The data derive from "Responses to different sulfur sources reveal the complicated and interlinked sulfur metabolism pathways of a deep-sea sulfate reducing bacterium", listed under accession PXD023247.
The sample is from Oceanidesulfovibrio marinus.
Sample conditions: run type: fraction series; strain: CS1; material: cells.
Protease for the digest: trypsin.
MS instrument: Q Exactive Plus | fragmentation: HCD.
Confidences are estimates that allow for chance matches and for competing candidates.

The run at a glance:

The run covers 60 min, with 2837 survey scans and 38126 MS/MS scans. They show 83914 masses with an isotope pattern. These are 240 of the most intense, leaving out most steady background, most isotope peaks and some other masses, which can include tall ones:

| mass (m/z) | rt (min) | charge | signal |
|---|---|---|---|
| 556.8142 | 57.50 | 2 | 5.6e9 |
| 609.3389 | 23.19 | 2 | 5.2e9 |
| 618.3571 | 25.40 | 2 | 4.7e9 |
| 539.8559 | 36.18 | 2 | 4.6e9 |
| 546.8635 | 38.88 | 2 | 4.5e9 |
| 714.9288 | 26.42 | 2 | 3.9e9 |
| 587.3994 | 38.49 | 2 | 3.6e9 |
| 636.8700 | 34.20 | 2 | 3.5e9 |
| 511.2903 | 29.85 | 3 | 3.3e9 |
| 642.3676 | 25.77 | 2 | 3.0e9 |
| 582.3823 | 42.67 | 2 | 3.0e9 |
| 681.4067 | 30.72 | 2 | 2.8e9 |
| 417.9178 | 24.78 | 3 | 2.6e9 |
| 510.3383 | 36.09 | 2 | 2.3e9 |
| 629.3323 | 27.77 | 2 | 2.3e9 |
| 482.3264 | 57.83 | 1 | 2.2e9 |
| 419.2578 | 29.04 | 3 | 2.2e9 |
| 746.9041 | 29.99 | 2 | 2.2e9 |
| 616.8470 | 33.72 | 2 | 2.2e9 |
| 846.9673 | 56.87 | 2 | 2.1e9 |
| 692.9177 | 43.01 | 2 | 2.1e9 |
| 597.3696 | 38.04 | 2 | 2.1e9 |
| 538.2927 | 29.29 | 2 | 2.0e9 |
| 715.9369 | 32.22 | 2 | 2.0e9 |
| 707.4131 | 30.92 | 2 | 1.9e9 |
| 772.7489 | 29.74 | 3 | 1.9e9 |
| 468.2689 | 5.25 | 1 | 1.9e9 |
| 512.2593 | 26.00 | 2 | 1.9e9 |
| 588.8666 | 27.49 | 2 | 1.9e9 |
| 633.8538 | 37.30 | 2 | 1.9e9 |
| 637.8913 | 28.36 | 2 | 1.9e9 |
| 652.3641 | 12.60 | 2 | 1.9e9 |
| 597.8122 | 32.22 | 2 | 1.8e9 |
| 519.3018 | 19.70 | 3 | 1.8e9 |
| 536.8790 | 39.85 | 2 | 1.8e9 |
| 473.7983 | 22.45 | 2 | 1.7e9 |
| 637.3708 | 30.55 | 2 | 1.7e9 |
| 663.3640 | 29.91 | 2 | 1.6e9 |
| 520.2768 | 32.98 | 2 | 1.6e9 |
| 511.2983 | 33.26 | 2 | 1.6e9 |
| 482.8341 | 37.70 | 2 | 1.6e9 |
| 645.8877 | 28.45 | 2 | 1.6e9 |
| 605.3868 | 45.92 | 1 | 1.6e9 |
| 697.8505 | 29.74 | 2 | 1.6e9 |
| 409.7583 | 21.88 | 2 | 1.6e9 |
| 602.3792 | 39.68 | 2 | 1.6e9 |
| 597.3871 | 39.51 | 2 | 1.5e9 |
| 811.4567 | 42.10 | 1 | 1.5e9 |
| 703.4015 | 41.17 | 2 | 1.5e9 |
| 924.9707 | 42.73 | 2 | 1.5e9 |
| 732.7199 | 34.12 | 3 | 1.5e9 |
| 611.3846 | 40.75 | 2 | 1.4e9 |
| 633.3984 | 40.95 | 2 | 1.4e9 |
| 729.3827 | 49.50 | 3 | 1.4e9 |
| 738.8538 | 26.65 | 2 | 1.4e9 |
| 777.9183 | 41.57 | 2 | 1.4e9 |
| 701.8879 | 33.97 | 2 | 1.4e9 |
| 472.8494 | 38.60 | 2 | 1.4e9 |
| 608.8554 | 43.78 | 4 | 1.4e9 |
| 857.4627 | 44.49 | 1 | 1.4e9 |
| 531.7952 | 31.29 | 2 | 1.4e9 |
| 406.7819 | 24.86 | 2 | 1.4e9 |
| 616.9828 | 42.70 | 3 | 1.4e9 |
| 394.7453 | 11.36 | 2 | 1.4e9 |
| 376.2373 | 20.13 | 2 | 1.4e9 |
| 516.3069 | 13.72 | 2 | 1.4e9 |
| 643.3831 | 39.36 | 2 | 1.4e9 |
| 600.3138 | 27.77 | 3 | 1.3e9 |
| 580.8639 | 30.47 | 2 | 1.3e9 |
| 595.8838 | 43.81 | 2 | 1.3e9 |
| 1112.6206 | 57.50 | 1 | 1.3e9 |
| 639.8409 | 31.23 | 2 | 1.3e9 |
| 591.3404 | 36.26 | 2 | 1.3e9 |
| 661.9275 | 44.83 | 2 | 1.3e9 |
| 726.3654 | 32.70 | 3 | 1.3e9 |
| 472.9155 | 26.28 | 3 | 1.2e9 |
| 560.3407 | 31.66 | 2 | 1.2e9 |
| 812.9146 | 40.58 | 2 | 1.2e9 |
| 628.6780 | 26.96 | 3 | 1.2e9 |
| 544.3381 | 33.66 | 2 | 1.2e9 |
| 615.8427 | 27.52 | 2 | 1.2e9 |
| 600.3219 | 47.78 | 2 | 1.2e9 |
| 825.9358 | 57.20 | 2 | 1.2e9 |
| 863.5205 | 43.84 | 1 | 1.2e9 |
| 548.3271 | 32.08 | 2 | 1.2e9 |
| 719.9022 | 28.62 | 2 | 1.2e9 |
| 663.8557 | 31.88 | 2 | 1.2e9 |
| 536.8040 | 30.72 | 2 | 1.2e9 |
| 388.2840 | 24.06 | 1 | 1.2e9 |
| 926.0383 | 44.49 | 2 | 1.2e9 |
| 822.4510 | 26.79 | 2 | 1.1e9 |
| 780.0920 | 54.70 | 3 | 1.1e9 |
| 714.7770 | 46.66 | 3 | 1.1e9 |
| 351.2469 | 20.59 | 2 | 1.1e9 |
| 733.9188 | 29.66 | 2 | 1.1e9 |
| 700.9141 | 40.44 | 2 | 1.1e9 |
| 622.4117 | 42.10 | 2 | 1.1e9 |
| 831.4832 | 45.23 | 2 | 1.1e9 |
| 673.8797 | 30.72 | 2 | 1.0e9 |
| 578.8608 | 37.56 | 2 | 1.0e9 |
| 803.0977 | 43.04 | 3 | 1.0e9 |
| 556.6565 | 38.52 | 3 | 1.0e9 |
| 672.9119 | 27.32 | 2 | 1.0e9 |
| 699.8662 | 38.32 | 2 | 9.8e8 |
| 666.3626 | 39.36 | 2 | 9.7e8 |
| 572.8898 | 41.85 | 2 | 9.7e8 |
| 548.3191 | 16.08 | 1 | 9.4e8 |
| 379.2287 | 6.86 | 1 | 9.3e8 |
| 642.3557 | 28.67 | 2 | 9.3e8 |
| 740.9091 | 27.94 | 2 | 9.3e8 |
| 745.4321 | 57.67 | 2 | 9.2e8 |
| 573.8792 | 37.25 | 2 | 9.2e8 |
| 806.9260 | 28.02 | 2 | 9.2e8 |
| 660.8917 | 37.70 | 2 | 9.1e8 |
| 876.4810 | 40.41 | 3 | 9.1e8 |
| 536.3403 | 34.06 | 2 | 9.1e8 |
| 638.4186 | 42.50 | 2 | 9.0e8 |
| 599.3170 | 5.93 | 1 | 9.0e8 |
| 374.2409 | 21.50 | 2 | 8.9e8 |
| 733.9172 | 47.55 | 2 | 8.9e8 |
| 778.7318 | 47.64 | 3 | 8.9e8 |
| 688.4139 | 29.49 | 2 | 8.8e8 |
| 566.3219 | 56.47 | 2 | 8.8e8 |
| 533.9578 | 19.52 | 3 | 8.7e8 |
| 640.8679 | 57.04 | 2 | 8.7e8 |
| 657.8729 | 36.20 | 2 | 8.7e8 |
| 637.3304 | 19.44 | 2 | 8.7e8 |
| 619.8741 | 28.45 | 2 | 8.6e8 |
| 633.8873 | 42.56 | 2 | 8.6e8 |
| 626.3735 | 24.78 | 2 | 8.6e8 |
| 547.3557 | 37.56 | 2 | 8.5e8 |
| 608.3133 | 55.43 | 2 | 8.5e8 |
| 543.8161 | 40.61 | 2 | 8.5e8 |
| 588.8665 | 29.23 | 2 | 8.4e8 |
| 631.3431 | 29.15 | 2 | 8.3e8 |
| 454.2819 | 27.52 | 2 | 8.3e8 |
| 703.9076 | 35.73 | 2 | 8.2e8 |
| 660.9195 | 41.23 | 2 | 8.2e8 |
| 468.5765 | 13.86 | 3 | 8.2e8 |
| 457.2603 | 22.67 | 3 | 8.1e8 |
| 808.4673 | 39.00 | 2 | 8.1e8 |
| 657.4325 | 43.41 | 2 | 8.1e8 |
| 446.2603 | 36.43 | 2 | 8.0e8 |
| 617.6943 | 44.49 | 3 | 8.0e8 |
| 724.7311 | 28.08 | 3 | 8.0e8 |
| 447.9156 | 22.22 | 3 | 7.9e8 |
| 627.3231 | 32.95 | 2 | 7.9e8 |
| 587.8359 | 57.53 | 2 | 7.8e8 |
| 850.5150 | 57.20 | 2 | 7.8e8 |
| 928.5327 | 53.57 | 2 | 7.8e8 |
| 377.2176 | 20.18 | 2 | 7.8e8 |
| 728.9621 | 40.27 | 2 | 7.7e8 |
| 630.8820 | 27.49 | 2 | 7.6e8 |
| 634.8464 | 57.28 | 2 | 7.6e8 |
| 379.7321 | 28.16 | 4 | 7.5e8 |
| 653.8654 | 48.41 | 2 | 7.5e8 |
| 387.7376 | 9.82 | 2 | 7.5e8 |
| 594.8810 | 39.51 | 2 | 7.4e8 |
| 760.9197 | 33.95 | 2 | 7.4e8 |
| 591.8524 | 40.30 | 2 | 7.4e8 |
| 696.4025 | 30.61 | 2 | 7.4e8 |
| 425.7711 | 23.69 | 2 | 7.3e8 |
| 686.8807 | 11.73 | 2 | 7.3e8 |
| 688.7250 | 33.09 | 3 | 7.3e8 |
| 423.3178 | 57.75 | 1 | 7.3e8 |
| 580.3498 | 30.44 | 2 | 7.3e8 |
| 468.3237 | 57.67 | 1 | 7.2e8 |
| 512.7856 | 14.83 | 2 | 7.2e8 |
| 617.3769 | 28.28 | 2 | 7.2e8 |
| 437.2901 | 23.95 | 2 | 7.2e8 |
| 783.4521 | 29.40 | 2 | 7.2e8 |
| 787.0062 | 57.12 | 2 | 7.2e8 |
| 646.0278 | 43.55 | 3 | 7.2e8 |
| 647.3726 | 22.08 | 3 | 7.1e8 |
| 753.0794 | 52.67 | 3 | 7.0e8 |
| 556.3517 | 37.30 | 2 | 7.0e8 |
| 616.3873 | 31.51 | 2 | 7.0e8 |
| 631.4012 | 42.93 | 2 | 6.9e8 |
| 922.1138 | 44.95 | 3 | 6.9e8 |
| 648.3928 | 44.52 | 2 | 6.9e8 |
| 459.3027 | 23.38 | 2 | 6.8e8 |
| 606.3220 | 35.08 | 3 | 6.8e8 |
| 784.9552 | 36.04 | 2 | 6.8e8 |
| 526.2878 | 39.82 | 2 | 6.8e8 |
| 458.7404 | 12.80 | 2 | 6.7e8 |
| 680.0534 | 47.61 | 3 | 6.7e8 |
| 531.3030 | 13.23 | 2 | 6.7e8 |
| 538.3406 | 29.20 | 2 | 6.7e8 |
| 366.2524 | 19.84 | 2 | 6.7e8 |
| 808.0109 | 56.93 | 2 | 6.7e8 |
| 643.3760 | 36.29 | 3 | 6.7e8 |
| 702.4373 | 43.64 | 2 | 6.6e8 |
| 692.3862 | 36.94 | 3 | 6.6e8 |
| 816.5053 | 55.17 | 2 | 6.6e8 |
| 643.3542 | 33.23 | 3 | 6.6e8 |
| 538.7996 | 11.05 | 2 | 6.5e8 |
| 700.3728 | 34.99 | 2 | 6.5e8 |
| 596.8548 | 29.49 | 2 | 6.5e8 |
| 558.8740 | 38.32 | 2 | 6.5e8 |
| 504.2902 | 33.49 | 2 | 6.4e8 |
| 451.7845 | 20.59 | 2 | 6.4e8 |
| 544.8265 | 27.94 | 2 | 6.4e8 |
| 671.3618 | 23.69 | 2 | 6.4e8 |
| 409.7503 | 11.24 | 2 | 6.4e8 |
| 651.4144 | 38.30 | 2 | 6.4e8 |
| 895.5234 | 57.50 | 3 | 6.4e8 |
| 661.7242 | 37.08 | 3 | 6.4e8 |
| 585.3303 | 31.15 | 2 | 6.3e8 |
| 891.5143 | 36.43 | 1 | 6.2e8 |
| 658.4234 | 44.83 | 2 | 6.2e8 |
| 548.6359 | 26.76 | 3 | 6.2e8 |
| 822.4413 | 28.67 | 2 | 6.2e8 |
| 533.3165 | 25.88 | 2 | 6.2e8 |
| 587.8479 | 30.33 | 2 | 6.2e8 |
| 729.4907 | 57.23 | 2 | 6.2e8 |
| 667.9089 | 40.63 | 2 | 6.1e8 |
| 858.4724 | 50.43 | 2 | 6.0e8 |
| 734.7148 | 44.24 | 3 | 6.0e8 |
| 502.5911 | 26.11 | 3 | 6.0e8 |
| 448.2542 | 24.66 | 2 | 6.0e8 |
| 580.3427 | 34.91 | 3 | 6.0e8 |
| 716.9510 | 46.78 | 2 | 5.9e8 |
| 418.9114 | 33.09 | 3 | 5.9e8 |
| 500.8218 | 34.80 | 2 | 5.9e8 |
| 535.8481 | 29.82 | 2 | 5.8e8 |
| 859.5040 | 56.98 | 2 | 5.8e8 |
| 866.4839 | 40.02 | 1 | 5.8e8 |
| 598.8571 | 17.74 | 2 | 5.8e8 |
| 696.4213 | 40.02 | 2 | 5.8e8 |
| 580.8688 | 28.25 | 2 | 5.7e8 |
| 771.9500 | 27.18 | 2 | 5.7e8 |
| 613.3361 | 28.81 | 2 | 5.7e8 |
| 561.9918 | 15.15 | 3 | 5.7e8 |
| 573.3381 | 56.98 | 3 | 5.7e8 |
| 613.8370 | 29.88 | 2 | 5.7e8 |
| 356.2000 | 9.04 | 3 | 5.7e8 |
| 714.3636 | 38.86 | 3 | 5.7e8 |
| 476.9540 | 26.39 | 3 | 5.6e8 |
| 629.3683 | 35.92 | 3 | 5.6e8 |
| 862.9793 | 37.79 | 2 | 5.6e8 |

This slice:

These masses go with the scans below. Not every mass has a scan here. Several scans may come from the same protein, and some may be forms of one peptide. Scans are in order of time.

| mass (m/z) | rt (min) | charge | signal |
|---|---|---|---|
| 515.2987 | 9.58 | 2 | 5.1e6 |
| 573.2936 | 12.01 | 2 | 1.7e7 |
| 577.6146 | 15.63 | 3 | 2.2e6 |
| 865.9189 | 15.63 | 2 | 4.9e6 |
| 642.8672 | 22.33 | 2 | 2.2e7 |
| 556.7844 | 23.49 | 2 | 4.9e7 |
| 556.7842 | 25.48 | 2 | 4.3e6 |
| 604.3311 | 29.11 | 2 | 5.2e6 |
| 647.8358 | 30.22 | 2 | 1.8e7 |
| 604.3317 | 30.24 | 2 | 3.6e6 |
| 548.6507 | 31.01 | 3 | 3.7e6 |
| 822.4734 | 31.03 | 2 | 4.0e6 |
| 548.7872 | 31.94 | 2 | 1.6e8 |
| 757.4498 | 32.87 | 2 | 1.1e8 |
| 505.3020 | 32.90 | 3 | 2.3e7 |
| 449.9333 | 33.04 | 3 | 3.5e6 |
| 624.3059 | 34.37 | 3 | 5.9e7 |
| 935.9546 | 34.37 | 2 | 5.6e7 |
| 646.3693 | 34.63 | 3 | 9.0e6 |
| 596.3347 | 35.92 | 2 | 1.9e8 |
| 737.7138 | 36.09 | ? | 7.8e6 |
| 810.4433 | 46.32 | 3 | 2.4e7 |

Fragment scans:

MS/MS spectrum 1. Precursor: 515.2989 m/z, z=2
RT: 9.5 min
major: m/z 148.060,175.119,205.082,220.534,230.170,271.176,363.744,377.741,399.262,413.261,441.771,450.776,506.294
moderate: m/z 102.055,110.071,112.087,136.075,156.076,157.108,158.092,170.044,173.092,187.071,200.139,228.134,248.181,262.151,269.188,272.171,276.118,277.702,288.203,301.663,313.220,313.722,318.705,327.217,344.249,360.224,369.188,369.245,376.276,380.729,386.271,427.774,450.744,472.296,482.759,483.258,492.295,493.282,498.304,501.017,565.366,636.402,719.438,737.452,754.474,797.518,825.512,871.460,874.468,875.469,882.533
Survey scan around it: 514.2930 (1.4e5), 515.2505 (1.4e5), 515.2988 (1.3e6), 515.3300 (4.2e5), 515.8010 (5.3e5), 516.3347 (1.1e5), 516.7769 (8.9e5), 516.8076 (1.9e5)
What it could be:
* [TMT6plex]-RPVATAGE: low, 55%
Protein: histidine kinase (E8L03_17935, A0ABX6NJ47), if the peptide is right
Matched peaks: y1 +E (148.060), y2 +G (205.082), y3 +A (276.118), b1 +[TMT6plex]-R (386.271), b4(2+) +PVA (327.217), b5 +T (754.474), b5(2+) (377.741), b6 +A (825.512), b6(2+) (413.261), b7 +G (882.533), b7(2+) (441.771), y2-H2O (187.071), b3-NH3 (565.366), b4-NH3 (636.402), b4-NH3(2+) (318.705), b5-NH3 (737.452), a6 (797.518), precursor-H2O(2+) (506.294), immonium E (102.055), immonium R-NH3 (112.087), cleaved tag (230.170)

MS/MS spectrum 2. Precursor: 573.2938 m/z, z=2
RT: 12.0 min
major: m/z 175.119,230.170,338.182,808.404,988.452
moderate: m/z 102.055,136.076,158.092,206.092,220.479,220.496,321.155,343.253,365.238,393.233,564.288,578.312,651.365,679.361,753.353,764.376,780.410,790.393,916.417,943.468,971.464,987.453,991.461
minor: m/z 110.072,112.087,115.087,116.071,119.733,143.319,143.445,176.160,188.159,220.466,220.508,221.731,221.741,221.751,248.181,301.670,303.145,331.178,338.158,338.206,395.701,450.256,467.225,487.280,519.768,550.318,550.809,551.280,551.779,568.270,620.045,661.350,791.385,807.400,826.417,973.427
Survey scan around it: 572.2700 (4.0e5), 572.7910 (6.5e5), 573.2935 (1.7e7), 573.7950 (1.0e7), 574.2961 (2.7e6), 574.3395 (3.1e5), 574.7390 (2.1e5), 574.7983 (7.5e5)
What it could be:
* [TMT6plex]-YGQTEYR: high, 99%
Protein: Zinc metalloprotease (rseP, A0A6P1ZPC7)
Matched peaks: y1 +R (175.119), y2 +Y (338.182), y3 +E (467.225), y4 +T (568.270), y6 +GQ (753.353), b1 +[TMT6plex]-Y (393.233), b2 +G (450.256), b3 +Q (578.312), b4 +T (679.361), b5 +E (808.404), b6 +Y (971.464), y1-NH3 (158.092), y2-NH3 (321.155), b4-H2O (661.350), b5-H2O (790.393), a1 (365.238), a3 (550.318), a4 (651.365), a5 (780.410), a6 (943.468), precursor-H2O(2+) (564.288), immonium E (102.055), immonium R-NH3 (112.087), immonium Y (136.076), cleaved tag (230.170)

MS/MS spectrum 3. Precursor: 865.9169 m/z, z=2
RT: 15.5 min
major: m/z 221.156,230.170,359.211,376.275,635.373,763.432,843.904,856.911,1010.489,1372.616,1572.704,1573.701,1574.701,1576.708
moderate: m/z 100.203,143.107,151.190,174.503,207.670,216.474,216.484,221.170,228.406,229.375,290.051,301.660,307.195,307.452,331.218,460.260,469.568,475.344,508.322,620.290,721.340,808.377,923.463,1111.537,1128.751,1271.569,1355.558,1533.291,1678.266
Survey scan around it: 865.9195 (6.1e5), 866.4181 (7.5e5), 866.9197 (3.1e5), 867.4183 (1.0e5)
What it could be:
* [TMT6plex]-ETC[Carbamidomethyl]TSC[Carbamidomethyl]GAC[Carbamidomethyl]VK[TMT6plex]: high, 99%
Protein: (Fe-S)-binding protein (DQK91_11735, A0A6P1ZF42)
Matched peaks: y1 +K[TMT6plex] (376.275), y2 +V (475.344), y3 +C[Carbamidomethyl] (635.373), y5 +GA (763.432), y6 +C[Carbamidomethyl] (923.463), y7 +S (1010.489), y8 +T (1111.537), y9 +C[Carbamidomethyl] (1271.569), y10 +T (1372.616), b1 +[TMT6plex]-E (359.211), b2 +T (460.260), b3 +C[Carbamidomethyl] (620.290), b4 +T (721.340), b5 +S (808.377), b10 (1355.558), a1 (331.218), precursor-H2O(2+) (856.911), cleaved tag (230.170)

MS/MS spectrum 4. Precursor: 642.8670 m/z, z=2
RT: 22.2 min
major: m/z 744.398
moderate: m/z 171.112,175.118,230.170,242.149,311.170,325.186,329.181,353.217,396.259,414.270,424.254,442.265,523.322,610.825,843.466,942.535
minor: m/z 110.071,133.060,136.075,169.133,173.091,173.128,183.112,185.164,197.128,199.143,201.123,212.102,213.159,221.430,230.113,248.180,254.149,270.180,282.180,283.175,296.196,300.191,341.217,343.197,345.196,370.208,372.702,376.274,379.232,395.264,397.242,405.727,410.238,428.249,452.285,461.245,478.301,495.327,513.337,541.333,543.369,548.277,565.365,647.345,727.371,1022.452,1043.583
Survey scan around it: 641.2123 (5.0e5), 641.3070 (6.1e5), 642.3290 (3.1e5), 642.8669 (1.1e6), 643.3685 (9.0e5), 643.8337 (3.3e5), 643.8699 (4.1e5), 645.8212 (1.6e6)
What it could be:
* LGATVVPVSGGATR: high, 99%
Protein: Phenylacetate-coenzyme A ligase (E8L03_02535, A0ABX6NE47)
Matched peaks: y1 +R (175.118), y5 (461.245), y6 +S (548.277), y7 +V (647.345), y8 +P (744.398), y8(2+) (372.702), y9 +V (843.466), y10 +V (942.535), y11 +T (1043.583), b2 +LG (171.112), b3 +A (242.149), b4 +T (343.197), b5 +V (442.265), b6 +V (541.333), y8-NH3 (727.371), b4-H2O (325.186), b5-H2O (424.254), b6-H2O (523.322), a5 (414.270), a6 (513.337), VP-CO internal (169.133), AT internal (173.091), TV-CO internal (173.128), TV-H2O internal (183.112), VP internal (197.128), VV internal (199.143), TV internal (201.123), GAT-H2O internal (212.102), GAT internal (230.113), TVV-H2O internal (282.180), VVP internal (296.196), TVV internal (300.191), GATV internal (329.181), VVPV internal (395.264), TVVP internal (397.242)

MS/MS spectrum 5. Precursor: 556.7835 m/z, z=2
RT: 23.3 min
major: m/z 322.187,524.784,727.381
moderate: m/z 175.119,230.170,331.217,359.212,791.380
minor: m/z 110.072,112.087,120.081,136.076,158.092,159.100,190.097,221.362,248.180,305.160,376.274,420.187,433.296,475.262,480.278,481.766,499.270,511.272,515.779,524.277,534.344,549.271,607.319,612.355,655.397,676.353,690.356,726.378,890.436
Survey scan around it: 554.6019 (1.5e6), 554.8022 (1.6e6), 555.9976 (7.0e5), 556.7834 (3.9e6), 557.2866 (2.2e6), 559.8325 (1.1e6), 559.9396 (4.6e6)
What it could be:
* [TMT6plex]-EM[Oxidation]GIDFR: high, 99%
Protein: Phenylacetate-coenzyme A ligase (E8L03_02535, A0ABX6NE47)
Matched peaks: y1 +R (175.119), y2 +F (322.187), y5 +GID (607.319), b1 +[TMT6plex]-E (359.212), b4 +M[Oxidation]GI (676.353), b5 +D (791.380), y1-NH3 (158.092), y2-NH3 (305.160), y3-NH3 (420.187), y6-CH4SO (690.356), b3-CH4SO (499.270), b4-CH4SO (612.355), b5-CH4SO (727.381), a1 (331.217), precursor-CH4SO(2+) (524.784), immonium R-NH3 (112.087), immonium F (120.081), cleaved tag (230.170)

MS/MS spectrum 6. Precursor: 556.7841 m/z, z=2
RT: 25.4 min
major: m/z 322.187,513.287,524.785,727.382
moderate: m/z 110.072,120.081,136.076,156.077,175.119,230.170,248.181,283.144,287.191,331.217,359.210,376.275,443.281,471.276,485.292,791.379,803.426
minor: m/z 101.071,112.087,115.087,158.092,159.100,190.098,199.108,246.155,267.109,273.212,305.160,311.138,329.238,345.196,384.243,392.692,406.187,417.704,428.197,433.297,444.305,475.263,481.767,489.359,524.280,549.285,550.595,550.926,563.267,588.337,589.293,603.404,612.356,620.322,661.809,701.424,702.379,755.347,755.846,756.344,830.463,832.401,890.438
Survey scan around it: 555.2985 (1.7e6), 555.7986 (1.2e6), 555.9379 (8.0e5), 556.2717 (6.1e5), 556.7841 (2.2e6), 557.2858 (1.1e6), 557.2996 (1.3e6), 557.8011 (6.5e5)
The same precursor as scan 5, but 2 min later. The peaks in common include scan 5's b1, b5, y1 and y2.
What it could be:
* [TMT6plex]-EM[Oxidation]GIDFR: fairly high, 95%
Protein: Phenylacetate-coenzyme A ligase (E8L03_02535, A0ABX6NE47)
Matched peaks: y1 +R (175.119), y2 +F (322.187), b1 +[TMT6plex]-E (359.210), b3 +M[Oxidation]G (563.267), b5 +ID (791.379), y1-NH3 (158.092), y2-NH3 (305.160), b4-CH4SO (612.356), b5-CH4SO (727.382), a1 (331.217), precursor-CH4SO(2+) (524.785), immonium R-NH3 (112.087), immonium F (120.081), cleaved tag (230.170)

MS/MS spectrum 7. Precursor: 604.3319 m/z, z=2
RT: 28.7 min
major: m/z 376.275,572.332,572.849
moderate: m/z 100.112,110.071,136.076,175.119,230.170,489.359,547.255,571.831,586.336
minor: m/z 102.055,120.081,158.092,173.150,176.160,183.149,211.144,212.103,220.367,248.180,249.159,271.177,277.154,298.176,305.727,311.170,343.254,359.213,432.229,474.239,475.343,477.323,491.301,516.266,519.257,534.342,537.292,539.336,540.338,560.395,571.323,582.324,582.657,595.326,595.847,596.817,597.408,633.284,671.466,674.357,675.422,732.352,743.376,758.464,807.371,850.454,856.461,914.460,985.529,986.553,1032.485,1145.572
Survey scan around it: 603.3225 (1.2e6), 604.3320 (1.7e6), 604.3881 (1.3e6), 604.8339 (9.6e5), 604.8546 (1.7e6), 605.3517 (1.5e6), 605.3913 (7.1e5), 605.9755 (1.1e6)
What it could be:
* [TMT6plex]-SDDM[Oxidation]LIIR: fairly high, 90%
Protein: Phenylacetate-coenzyme A ligase (E8L03_02535, A0ABX6NE47)
Matched peaks: y1 +R (175.119), b2 +[TMT6plex]-SD (432.229), b3 +D (547.255), b5 +M[Oxidation]L (807.371), y1-NH3 (158.092), y2-NH3 (271.177), y5-CH4SO (597.408), b5-CH4SO (743.376), b6-CH4SO (856.461), a3 (519.257), precursor-CH4SO(2+) (572.332), precursor-H2O(2+) (595.326), cleaved tag (230.170)

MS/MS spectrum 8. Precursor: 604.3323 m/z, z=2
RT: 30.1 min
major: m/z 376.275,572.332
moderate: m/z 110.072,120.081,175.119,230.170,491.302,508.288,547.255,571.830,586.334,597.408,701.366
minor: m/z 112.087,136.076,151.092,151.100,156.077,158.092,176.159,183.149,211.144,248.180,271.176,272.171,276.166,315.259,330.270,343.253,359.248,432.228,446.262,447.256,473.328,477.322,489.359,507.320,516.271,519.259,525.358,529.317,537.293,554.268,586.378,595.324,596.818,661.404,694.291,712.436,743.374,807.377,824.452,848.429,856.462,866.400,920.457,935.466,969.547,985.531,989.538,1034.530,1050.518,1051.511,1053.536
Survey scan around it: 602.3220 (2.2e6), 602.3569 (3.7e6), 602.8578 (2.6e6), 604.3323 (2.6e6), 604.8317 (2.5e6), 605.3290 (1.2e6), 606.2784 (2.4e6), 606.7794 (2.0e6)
Same precursor as scan 7. Recurring here: that scan's b2, b3, b5 and y1.
What it could be:
* [TMT6plex]-SDDM[Oxidation]LIIR: fairly high, 90%
Protein: Phenylacetate-coenzyme A ligase (E8L03_02535, A0ABX6NE47)
Matched peaks: y1 +R (175.119), y5 (661.404), b2 +[TMT6plex]-SD (432.228), b3 +D (547.255), b4 +M[Oxidation] (694.291), b5 +L (807.377), b6 +I (920.457), y1-NH3 (158.092), y2-NH3 (271.176), y5-CH4SO (597.408), y6-CH4SO (712.436), b5-CH4SO (743.374), b6-CH4SO (856.462), b7-CH4SO (969.547), a3 (519.259), precursor-CH4SO(2+) (572.332), precursor-H2O(2+) (595.324), immonium R-NH3 (112.087), cleaved tag (230.170)

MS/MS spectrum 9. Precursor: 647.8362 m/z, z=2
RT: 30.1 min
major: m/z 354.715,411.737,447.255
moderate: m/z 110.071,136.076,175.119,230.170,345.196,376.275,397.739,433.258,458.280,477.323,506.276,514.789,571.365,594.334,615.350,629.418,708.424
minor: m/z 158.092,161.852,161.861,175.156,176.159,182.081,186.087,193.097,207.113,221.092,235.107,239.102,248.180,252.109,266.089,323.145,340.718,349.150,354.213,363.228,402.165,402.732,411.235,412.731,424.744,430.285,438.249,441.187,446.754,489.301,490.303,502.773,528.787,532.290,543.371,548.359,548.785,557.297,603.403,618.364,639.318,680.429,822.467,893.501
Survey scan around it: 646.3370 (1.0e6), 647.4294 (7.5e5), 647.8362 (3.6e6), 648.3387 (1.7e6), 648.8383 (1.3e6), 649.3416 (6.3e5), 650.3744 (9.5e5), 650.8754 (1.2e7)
What it could be:
* [TMT6plex]-DIIHNAYGY: high, 99%
Protein: Phenylacetate-coenzyme A ligase (E8L03_02535, A0ABX6NE47)
Matched peaks: y1 +Y (182.081), y2 +G (239.102), y3 +Y (402.165), b1 +[TMT6plex]-D (345.196), b2 +I (458.280), b3 +I (571.365), b4 +H (708.424), b4(2+) (354.715), b5 +N (822.467), b5(2+) (411.737), b6 +A (893.501), b6(2+) (447.255), b7(2+) +Y (528.787), b8(2+) +G (557.297), y2-H2O (221.092), b5-H2O(2+) (402.732), b6-H2O(2+) (438.249), b8-NH3(2+) (548.785), a2 (430.285), a3 (543.371), a4 (680.429), precursor-NH3(2+) (639.318), NA-CO internal (158.092), NA internal (186.087), AY-CO internal (207.113), AY internal (235.107), HN internal (252.109), HNA internal (323.145), NAY internal (349.150), immonium H (110.071), immonium Y (136.076), cleaved tag (230.170)

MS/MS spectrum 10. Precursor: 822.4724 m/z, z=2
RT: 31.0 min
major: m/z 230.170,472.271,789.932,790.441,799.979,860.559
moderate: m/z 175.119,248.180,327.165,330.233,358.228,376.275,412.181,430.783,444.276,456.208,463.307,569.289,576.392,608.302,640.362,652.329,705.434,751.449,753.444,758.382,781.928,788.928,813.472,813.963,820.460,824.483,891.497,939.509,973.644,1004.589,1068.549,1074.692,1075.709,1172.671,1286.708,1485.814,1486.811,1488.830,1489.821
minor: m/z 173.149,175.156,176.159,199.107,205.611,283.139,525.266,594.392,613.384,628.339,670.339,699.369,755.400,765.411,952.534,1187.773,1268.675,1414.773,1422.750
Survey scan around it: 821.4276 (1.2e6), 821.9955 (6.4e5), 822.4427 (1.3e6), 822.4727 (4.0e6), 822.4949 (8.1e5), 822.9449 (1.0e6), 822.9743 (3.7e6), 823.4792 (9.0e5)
What it could be:
* [TMT6plex]-QNPALADELSK[TMT6plex]: high, 99%
Protein: (Fe-S)-binding protein (DQK91_11735, A0A6P1ZF42)
Matched peaks: y1 +K[TMT6plex] (376.275), y2 +S (463.307), y3 +L (576.392), y4 +E (705.434), y5 +D (820.460), y6 +A (891.497), y7 +L (1004.589), y9 +PA (1172.671), y10 +N (1286.708), b1 +[TMT6plex]-Q (358.228), b2 +N (472.271), b4 +PA (640.362), b5 +L (753.444), b6 +A (824.483), b7 +D (939.509), b8 +E (1068.549), b10 +LS (1268.675), a1 (330.233), a2 (444.276), precursor-H2O(2+) (813.472), precursor-NH3(2+) (813.963), NPA internal (283.139), cleaved tag (230.170)

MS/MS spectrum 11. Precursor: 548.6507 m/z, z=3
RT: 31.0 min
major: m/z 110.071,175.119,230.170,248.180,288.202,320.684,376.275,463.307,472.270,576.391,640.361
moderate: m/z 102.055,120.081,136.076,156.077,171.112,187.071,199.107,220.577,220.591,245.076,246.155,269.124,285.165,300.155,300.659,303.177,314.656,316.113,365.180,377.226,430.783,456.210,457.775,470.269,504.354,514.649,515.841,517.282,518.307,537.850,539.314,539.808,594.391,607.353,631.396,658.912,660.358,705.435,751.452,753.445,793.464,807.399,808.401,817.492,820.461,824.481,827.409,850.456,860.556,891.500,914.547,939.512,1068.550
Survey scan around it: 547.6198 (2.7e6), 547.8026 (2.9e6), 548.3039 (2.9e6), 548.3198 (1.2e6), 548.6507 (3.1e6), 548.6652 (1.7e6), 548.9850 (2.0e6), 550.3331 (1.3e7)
Same neutral mass as scan 10, at another charge and at about the same time. The peaks in common include that scan's b7, b8, y1, y2, y3, y4, y5 and y6.
What it could be:
* [TMT6plex]-QNPALADELSK[TMT6plex]: high, 99%
Protein: (Fe-S)-binding protein (DQK91_11735, A0A6P1ZF42)
Matched peaks: y1 +K[TMT6plex] (376.275), y2 +S (463.307), y3 +L (576.391), y4 +E (705.435), y5 +D (820.461), y6 +A (891.500), b2 +[TMT6plex]-QN (472.270), b4 +PA (640.361), b5 +L (753.445), b6 +A (824.481), b7 +D (939.512), b8 +E (1068.550), LAD internal (300.155), ADE internal (316.113), immonium E (102.055), cleaved tag (230.170)

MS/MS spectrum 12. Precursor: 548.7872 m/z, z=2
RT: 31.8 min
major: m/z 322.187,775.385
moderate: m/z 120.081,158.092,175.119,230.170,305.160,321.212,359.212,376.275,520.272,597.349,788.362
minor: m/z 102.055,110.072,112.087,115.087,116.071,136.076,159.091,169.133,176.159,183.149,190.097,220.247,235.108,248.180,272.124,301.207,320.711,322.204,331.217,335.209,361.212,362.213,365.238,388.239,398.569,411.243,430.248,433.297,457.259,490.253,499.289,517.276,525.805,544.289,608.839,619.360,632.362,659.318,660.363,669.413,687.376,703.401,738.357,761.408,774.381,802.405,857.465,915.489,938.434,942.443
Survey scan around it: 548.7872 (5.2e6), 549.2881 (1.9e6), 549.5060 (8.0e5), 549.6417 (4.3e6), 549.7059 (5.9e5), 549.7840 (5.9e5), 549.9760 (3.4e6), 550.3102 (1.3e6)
Against scan 5, this peptide measures about 15.99 Da lighter. The peaks in common include that scan's b1, y1 and y2. Shifted by that mass: scan 5's b4 to 660.363, b5 to 775.385.
What it could be:
* [TMT6plex]-EMGIDFR: fairly high, 95%
Protein: Phenylacetate-coenzyme A ligase (E8L03_02535, A0ABX6NE47)
Matched peaks: y1 +R (175.119), y2 +F (322.187), y6 (738.357), b1 +[TMT6plex]-E (359.212), b2 +M (490.253), b4 +GI (660.363), b5 +D (775.385), y1-NH3 (158.092), y2-NH3 (305.160), a1 (331.217), a4 (632.362), immonium E (102.055), immonium R-NH3 (112.087), immonium F (120.081), cleaved tag (230.170)

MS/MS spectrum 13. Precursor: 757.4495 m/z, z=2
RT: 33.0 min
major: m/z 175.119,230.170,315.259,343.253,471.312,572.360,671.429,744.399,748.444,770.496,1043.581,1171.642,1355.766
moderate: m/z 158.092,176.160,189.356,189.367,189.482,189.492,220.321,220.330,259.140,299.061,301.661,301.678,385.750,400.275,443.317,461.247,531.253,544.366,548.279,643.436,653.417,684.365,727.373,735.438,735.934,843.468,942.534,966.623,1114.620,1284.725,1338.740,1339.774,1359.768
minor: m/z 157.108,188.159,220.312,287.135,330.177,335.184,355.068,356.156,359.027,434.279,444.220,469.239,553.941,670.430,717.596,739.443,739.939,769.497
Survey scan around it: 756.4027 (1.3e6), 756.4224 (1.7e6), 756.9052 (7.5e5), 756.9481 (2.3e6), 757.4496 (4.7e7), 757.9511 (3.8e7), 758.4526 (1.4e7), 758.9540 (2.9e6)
Against scan 4, this peptide measures about 229.16 Da heavier. Shared peaks include scan 4's y1, y5, y6, y8, y9, y10 and y11. Moved by the same mass: scan 4's b2 to 400.275, b3 to 471.312, b4 to 572.360, b5 to 671.429, b6 to 770.496.
What it could be:
* [TMT6plex]-LGATVVPVSGGATR: high, 99%
Protein: Phenylacetate-coenzyme A ligase (E8L03_02535, A0ABX6NE47)
Matched peaks: y1 +R (175.119), y5 (461.247), y6 +S (548.279), y8 +PV (744.399), y9 +V (843.468), y10 +V (942.534), y11 +T (1043.581), y12 +A (1114.620), y13 +G (1171.642), b1 +[TMT6plex]-L (343.253), b2 +G (400.275), b3 +A (471.312), b4 +T (572.360), b5 +V (671.429), b6 +V (770.496), b8 +PV (966.623), b13 (1339.774), y1-H2O (157.108), y1-NH3 (158.092), y2-NH3 (259.140), y3-NH3 (330.177), y5-NH3 (444.220), y6-NH3 (531.253), y8-NH3 (727.373), b5-H2O (653.417), a1 (315.259), a3 (443.317), a4 (544.366), a5 (643.436), precursor-H2O(2+) (748.444), GGAT internal (287.135), PVSGGA internal (469.239), cleaved tag (230.170)

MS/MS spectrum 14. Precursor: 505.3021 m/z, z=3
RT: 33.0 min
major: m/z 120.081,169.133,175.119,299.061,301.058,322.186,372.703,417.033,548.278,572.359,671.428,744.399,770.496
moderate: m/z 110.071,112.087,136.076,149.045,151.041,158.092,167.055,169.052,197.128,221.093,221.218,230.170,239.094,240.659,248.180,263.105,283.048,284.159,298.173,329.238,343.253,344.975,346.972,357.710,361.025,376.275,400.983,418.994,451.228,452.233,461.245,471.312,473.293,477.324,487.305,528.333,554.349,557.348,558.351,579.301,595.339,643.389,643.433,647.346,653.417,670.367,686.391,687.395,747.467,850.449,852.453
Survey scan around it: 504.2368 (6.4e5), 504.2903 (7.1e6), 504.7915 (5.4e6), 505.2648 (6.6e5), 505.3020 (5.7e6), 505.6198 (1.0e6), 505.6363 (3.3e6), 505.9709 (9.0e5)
Same neutral mass as scan 13, in a different charge state and at about the same time. Shared peaks include scan 13's b3, b4, b5, b6, y1, y5, y6 and y8.
What it could be:
* [TMT6plex]-LGATVVPVSGGATR: high, 99%
Protein: Phenylacetate-coenzyme A ligase (E8L03_02535, A0ABX6NE47)
Matched peaks: y1 +R (175.119), y5 (461.245), y6 +S (548.278), y7 +V (647.346), y8 +P (744.399), y8(2+) (372.703), b1 +[TMT6plex]-L (343.253), b3 +GA (471.312), b4 +T (572.359), b5 +V (671.428), b6 +V (770.496), y1-NH3 (158.092), b4-H2O (554.349), b5-H2O (653.417), a5 (643.433), PVS internal (284.159), immonium R-NH3 (112.087), cleaved tag (230.170)

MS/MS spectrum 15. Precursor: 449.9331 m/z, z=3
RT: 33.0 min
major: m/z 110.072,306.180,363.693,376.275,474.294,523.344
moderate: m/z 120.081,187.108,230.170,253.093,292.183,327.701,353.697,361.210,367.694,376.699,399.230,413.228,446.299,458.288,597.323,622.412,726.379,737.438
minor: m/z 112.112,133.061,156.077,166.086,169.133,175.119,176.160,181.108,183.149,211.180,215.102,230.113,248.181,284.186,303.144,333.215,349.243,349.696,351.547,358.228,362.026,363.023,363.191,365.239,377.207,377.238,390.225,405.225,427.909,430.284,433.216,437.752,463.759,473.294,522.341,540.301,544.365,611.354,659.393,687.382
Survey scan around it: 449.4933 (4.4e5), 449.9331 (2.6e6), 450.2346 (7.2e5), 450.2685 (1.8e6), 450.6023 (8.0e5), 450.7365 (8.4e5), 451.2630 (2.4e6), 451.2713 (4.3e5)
What it could be:
* [TMT6plex]-MIHDVFK[TMT6plex]: high, 99%
Protein: histidine kinase (E8L03_17935, A0ABX6NJ47)
Matched peaks: y1 +K[TMT6plex] (376.275), y2 +F (523.344), y3 +V (622.412), y4 +D (737.438), y5(2+) +H (437.752), b1 +[TMT6plex]-M (361.210), b2 +I (474.294), b3 +H (611.354), b3(2+) (306.180), b4 +D (726.379), b4(2+) (363.693), b5(2+) +V (413.228), a1 (333.215), a2 (446.299), DV-CO internal (187.108), DV internal (215.102), HD internal (253.093), immonium H (110.072), immonium F (120.081), cleaved tag (230.170)

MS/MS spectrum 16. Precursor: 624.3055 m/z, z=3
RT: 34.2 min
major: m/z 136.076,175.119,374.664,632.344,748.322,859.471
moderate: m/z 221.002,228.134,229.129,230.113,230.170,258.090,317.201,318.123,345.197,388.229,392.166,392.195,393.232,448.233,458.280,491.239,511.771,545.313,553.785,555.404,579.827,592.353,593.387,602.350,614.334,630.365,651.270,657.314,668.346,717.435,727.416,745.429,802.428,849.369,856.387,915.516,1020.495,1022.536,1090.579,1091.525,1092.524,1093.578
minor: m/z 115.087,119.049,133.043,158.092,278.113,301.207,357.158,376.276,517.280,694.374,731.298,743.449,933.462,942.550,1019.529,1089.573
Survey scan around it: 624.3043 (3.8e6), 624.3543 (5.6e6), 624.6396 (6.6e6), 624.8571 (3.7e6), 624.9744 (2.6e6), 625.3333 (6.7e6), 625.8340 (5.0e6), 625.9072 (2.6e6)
What it could be:
* [TMT6plex]-DLSSLNYTPC[Carbamidomethyl]VC[Carbamidomethyl]GR: high, 99%
Protein: Phenylacetate-coenzyme A ligase (E8L03_02535, A0ABX6NE47)
Matched peaks: y1 +R (175.119), y3 +C[Carbamidomethyl]G (392.166), y4 +V (491.239), y5 +C[Carbamidomethyl] (651.270), y6 +P (748.322), y6(2+) (374.664), y7 +T (849.369), b1 +[TMT6plex]-D (345.197), b2 +L (458.280), b3 +S (545.313), b4 +S (632.344), b5 +L (745.429), b6 +N (859.471), b7 +Y (1022.536), y1-NH3 (158.092), y6-NH3 (731.298), b4-H2O (614.334), b5-H2O (727.416), a1 (317.201), a5 (717.435), LN internal (228.134), PC[Carbamidomethyl] internal (258.090), NY internal (278.113), PC[Carbamidomethyl]V internal (357.158), immonium C(cam) (133.043), immonium Y (136.076), cleaved tag (230.170)
Probable second peptide in the scan: [TMT6plex]-ASEIIQAMR [z=2] - b3 (517.280), b4 (630.365), b5 (743.449), b7 (942.550)

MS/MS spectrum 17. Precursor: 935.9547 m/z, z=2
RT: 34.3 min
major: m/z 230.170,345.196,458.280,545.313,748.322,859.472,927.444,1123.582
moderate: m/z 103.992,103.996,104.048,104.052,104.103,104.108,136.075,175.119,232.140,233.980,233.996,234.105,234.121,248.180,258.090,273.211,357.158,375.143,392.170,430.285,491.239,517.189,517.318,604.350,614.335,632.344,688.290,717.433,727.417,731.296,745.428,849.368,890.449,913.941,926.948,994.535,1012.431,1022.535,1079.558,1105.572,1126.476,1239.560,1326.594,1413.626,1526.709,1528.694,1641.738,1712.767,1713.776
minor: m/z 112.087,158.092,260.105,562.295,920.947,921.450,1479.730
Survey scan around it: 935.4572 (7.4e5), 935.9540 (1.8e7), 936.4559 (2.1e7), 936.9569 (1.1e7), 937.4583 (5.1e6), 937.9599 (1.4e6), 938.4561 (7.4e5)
The same neutral mass as scan 16, in a different charge state and at about the same time. Recurring here: scan 16's b5, b6, b7, y1, y3, y4, y6 and y7.
What it could be:
* [TMT6plex]-DLSSLNYTPC[Carbamidomethyl]VC[Carbamidomethyl]GR: high, 99%
Protein: Phenylacetate-coenzyme A ligase (E8L03_02535, A0ABX6NE47)
Matched peaks: y1 +R (175.119), y2 +G (232.140), y3 +C[Carbamidomethyl] (392.170), y4 +V (491.239), y6 +PC[Carbamidomethyl] (748.322), y7 +T (849.368), y8 +Y (1012.431), y9 +N (1126.476), y10 +L (1239.560), y11 +S (1326.594), y12 +S (1413.626), y13 +L (1526.709), b1 +[TMT6plex]-D (345.196), b2 +L (458.280), b3 +S (545.313), b4 +S (632.344), b5 +L (745.428), b6 +N (859.472), b7 +Y (1022.535), b8 +T (1123.582), b11 +PC[Carbamidomethyl]V (1479.730), y1-NH3 (158.092), y3-NH3 (375.143), y6-NH3 (731.296), b4-H2O (614.335), b5-H2O (727.417), b8-H2O (1105.572), a2 (430.285), a3 (517.318), a4 (604.350), a5 (717.433), a7 (994.535), precursor-H2O(2+) (926.948), precursor-NH3(2+) (927.444), PC[Carbamidomethyl] internal (258.090), C[Carbamidomethyl]V internal (260.105), PC[Carbamidomethyl]V internal (357.158), PC[Carbamidomethyl]VC[Carbamidomethyl] internal (517.189), immonium R-NH3 (112.087), immonium Y (136.075), cleaved tag (230.170)

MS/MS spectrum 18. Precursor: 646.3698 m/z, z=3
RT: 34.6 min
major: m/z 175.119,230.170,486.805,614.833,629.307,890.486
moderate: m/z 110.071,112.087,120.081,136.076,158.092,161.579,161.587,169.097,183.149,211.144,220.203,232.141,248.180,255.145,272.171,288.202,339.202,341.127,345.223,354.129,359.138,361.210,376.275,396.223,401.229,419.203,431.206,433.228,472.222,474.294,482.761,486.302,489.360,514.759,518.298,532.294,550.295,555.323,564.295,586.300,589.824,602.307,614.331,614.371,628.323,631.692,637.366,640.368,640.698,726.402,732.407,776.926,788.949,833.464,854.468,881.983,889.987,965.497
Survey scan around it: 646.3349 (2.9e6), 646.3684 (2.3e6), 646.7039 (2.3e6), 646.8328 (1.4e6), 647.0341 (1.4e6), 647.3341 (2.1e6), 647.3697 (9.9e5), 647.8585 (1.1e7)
What it could be:
* [TMT6plex]-MIYNVDK[TMT6plex]ETLPR: high, 99%
Protein: Phenylacetate-coenzyme A ligase (E8L03_02535, A0ABX6NE47)
Matched peaks: y1 +R (175.119), y2 +P (272.171), y4 +TL (486.302), y6(2+) +K[TMT6plex]E (486.805), y10(2+) (732.407), y11(2+) +I (788.949), b1 +[TMT6plex]-M (361.210), b2 +I (474.294), b6 (965.497), b8(2+) +K[TMT6plex]E (726.402), b9(2+) +T (776.926), b10(2+) +L (833.464), y1-NH3 (158.092), y2-NH3 (255.145), precursor-H2O(3+) (640.368), precursor-NH3(3+) (640.698), immonium R-NH3 (112.087), immonium Y (136.076), cleaved tag (230.170)

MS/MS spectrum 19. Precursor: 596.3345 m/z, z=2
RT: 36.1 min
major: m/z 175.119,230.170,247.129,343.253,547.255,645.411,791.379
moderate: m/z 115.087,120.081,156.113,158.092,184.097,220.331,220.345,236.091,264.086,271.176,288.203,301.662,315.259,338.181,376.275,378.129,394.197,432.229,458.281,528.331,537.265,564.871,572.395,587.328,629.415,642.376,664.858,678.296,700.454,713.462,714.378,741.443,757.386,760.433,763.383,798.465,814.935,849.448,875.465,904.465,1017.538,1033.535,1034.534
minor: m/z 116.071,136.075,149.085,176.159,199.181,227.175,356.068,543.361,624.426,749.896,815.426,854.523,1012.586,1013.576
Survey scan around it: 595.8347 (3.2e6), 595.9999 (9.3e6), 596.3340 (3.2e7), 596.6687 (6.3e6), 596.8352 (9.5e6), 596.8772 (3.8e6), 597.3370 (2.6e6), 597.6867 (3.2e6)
Relative to scan 7, this peptide measures about 15.99 Da lighter. Shared peaks include that scan's b2, b3 and y1. Moved by the same mass: that scan's b5 to 791.379.
What it could be:
* [TMT6plex]-SDDMLIIR: high, 99%
Protein: Phenylacetate-coenzyme A ligase (E8L03_02535, A0ABX6NE47)
Matched peaks: y1 +R (175.119), y2 +I (288.203), y5 +MLI (645.411), y6 +D (760.433), y7 +D (875.465), b2 +[TMT6plex]-SD (432.229), b3 +D (547.255), b4 +M (678.296), b5 +L (791.379), b6 +I (904.465), b7 +I (1017.538), y1-NH3 (158.092), y2-NH3 (271.176), a5 (763.383), precursor-H2O(2+) (587.328), cleaved tag (230.170)

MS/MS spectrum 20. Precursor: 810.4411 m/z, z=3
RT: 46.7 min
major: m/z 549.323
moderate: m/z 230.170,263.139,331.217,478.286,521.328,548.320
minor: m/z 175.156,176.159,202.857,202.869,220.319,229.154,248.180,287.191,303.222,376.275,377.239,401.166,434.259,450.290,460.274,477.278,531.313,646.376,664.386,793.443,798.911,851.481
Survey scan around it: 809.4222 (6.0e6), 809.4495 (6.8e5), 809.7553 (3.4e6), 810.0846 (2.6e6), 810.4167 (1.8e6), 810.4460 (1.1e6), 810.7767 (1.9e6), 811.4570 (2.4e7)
What it could be:
* [TMT6plex]-NLVEYLTDELPDEHRK[TMT6plex]: low, 60%
Protein: histidine kinase (E8L03_17935, A0ABX6NJ47), if the peptide is right
Matched peaks: y1 +K[TMT6plex] (376.275), cleaved tag (230.170)

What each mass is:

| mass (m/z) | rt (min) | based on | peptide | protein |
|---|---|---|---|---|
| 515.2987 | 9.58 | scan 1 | [TMT6plex]-RPVATAGE (uncertain) | histidine kinase (A0ABX6NJ47), if the peptide is right |
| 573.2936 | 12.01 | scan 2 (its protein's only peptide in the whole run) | [TMT6plex]-YGQTEYR | rseP (rests on one peptide) |
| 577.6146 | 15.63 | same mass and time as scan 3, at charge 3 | [TMT6plex]-ETC[Carbamidomethyl]TSC[Carbamidomethyl]GAC[Carbamidomethyl]VK[TMT6plex] | (Fe-S)-binding protein (A0A6P1ZF42) |
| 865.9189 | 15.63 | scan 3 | [TMT6plex]-ETC[Carbamidomethyl]TSC[Carbamidomethyl]GAC[Carbamidomethyl]VK[TMT6plex] | (Fe-S)-binding protein (A0A6P1ZF42) |
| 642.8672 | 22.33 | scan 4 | LGATVVPVSGGATR | Phenylacetate-coenzyme A ligase (A0ABX6NE47) |
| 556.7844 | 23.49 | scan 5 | [TMT6plex]-EM[Oxidation]GIDFR | Phenylacetate-coenzyme A ligase (A0ABX6NE47) |
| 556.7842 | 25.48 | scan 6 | [TMT6plex]-EM[Oxidation]GIDFR | Phenylacetate-coenzyme A ligase (A0ABX6NE47) |
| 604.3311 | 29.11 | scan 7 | [TMT6plex]-SDDM[Oxidation]LIIR | Phenylacetate-coenzyme A ligase (A0ABX6NE47) |
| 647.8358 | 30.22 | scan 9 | [TMT6plex]-DIIHNAYGY | Phenylacetate-coenzyme A ligase (A0ABX6NE47) |
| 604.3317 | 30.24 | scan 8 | [TMT6plex]-SDDM[Oxidation]LIIR | Phenylacetate-coenzyme A ligase (A0ABX6NE47) |
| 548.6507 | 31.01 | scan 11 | [TMT6plex]-QNPALADELSK[TMT6plex] | (Fe-S)-binding protein (A0A6P1ZF42) |
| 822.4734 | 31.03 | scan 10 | [TMT6plex]-QNPALADELSK[TMT6plex] | (Fe-S)-binding protein (A0A6P1ZF42) |
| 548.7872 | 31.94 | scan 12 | [TMT6plex]-EMGIDFR | Phenylacetate-coenzyme A ligase (A0ABX6NE47) |
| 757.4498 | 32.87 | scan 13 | [TMT6plex]-LGATVVPVSGGATR | Phenylacetate-coenzyme A ligase (A0ABX6NE47) |
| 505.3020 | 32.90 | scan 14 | [TMT6plex]-LGATVVPVSGGATR | Phenylacetate-coenzyme A ligase (A0ABX6NE47) |
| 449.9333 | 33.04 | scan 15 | [TMT6plex]-MIHDVFK[TMT6plex] | histidine kinase (A0ABX6NJ47) |
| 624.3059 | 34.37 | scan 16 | [TMT6plex]-DLSSLNYTPC[Carbamidomethyl]VC[Carbamidomethyl]GR | Phenylacetate-coenzyme A ligase (A0ABX6NE47) |
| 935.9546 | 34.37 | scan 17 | [TMT6plex]-DLSSLNYTPC[Carbamidomethyl]VC[Carbamidomethyl]GR | Phenylacetate-coenzyme A ligase (A0ABX6NE47) |
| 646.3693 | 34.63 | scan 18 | [TMT6plex]-MIYNVDK[TMT6plex]ETLPR | Phenylacetate-coenzyme A ligase (A0ABX6NE47) |
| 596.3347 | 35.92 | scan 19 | [TMT6plex]-SDDMLIIR | Phenylacetate-coenzyme A ligase (A0ABX6NE47) |
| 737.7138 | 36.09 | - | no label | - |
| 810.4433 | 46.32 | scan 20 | [TMT6plex]-NLVEYLTDELPDEHRK[TMT6plex] (uncertain) | histidine kinase (A0ABX6NJ47), if the peptide is right |

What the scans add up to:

- Scans 3, 10 and 11: 2 peptides of (Fe-S)-binding protein (DQK91_11735, A0A6P1ZF42). These scans cover residues 9-19 and 26-36 of its 374 residues.
- Scans 4, 5, 6, 7, 8, 9, 12, 13, 14, 16, 17, 18 and 19: 6 peptides of Phenylacetate-coenzyme A ligase (E8L03_02535, A0ABX6NE47). These scans cover residues 1-12, 127-135, 151-164, 194-200, 302-315 and 327-334 of its 433 residues.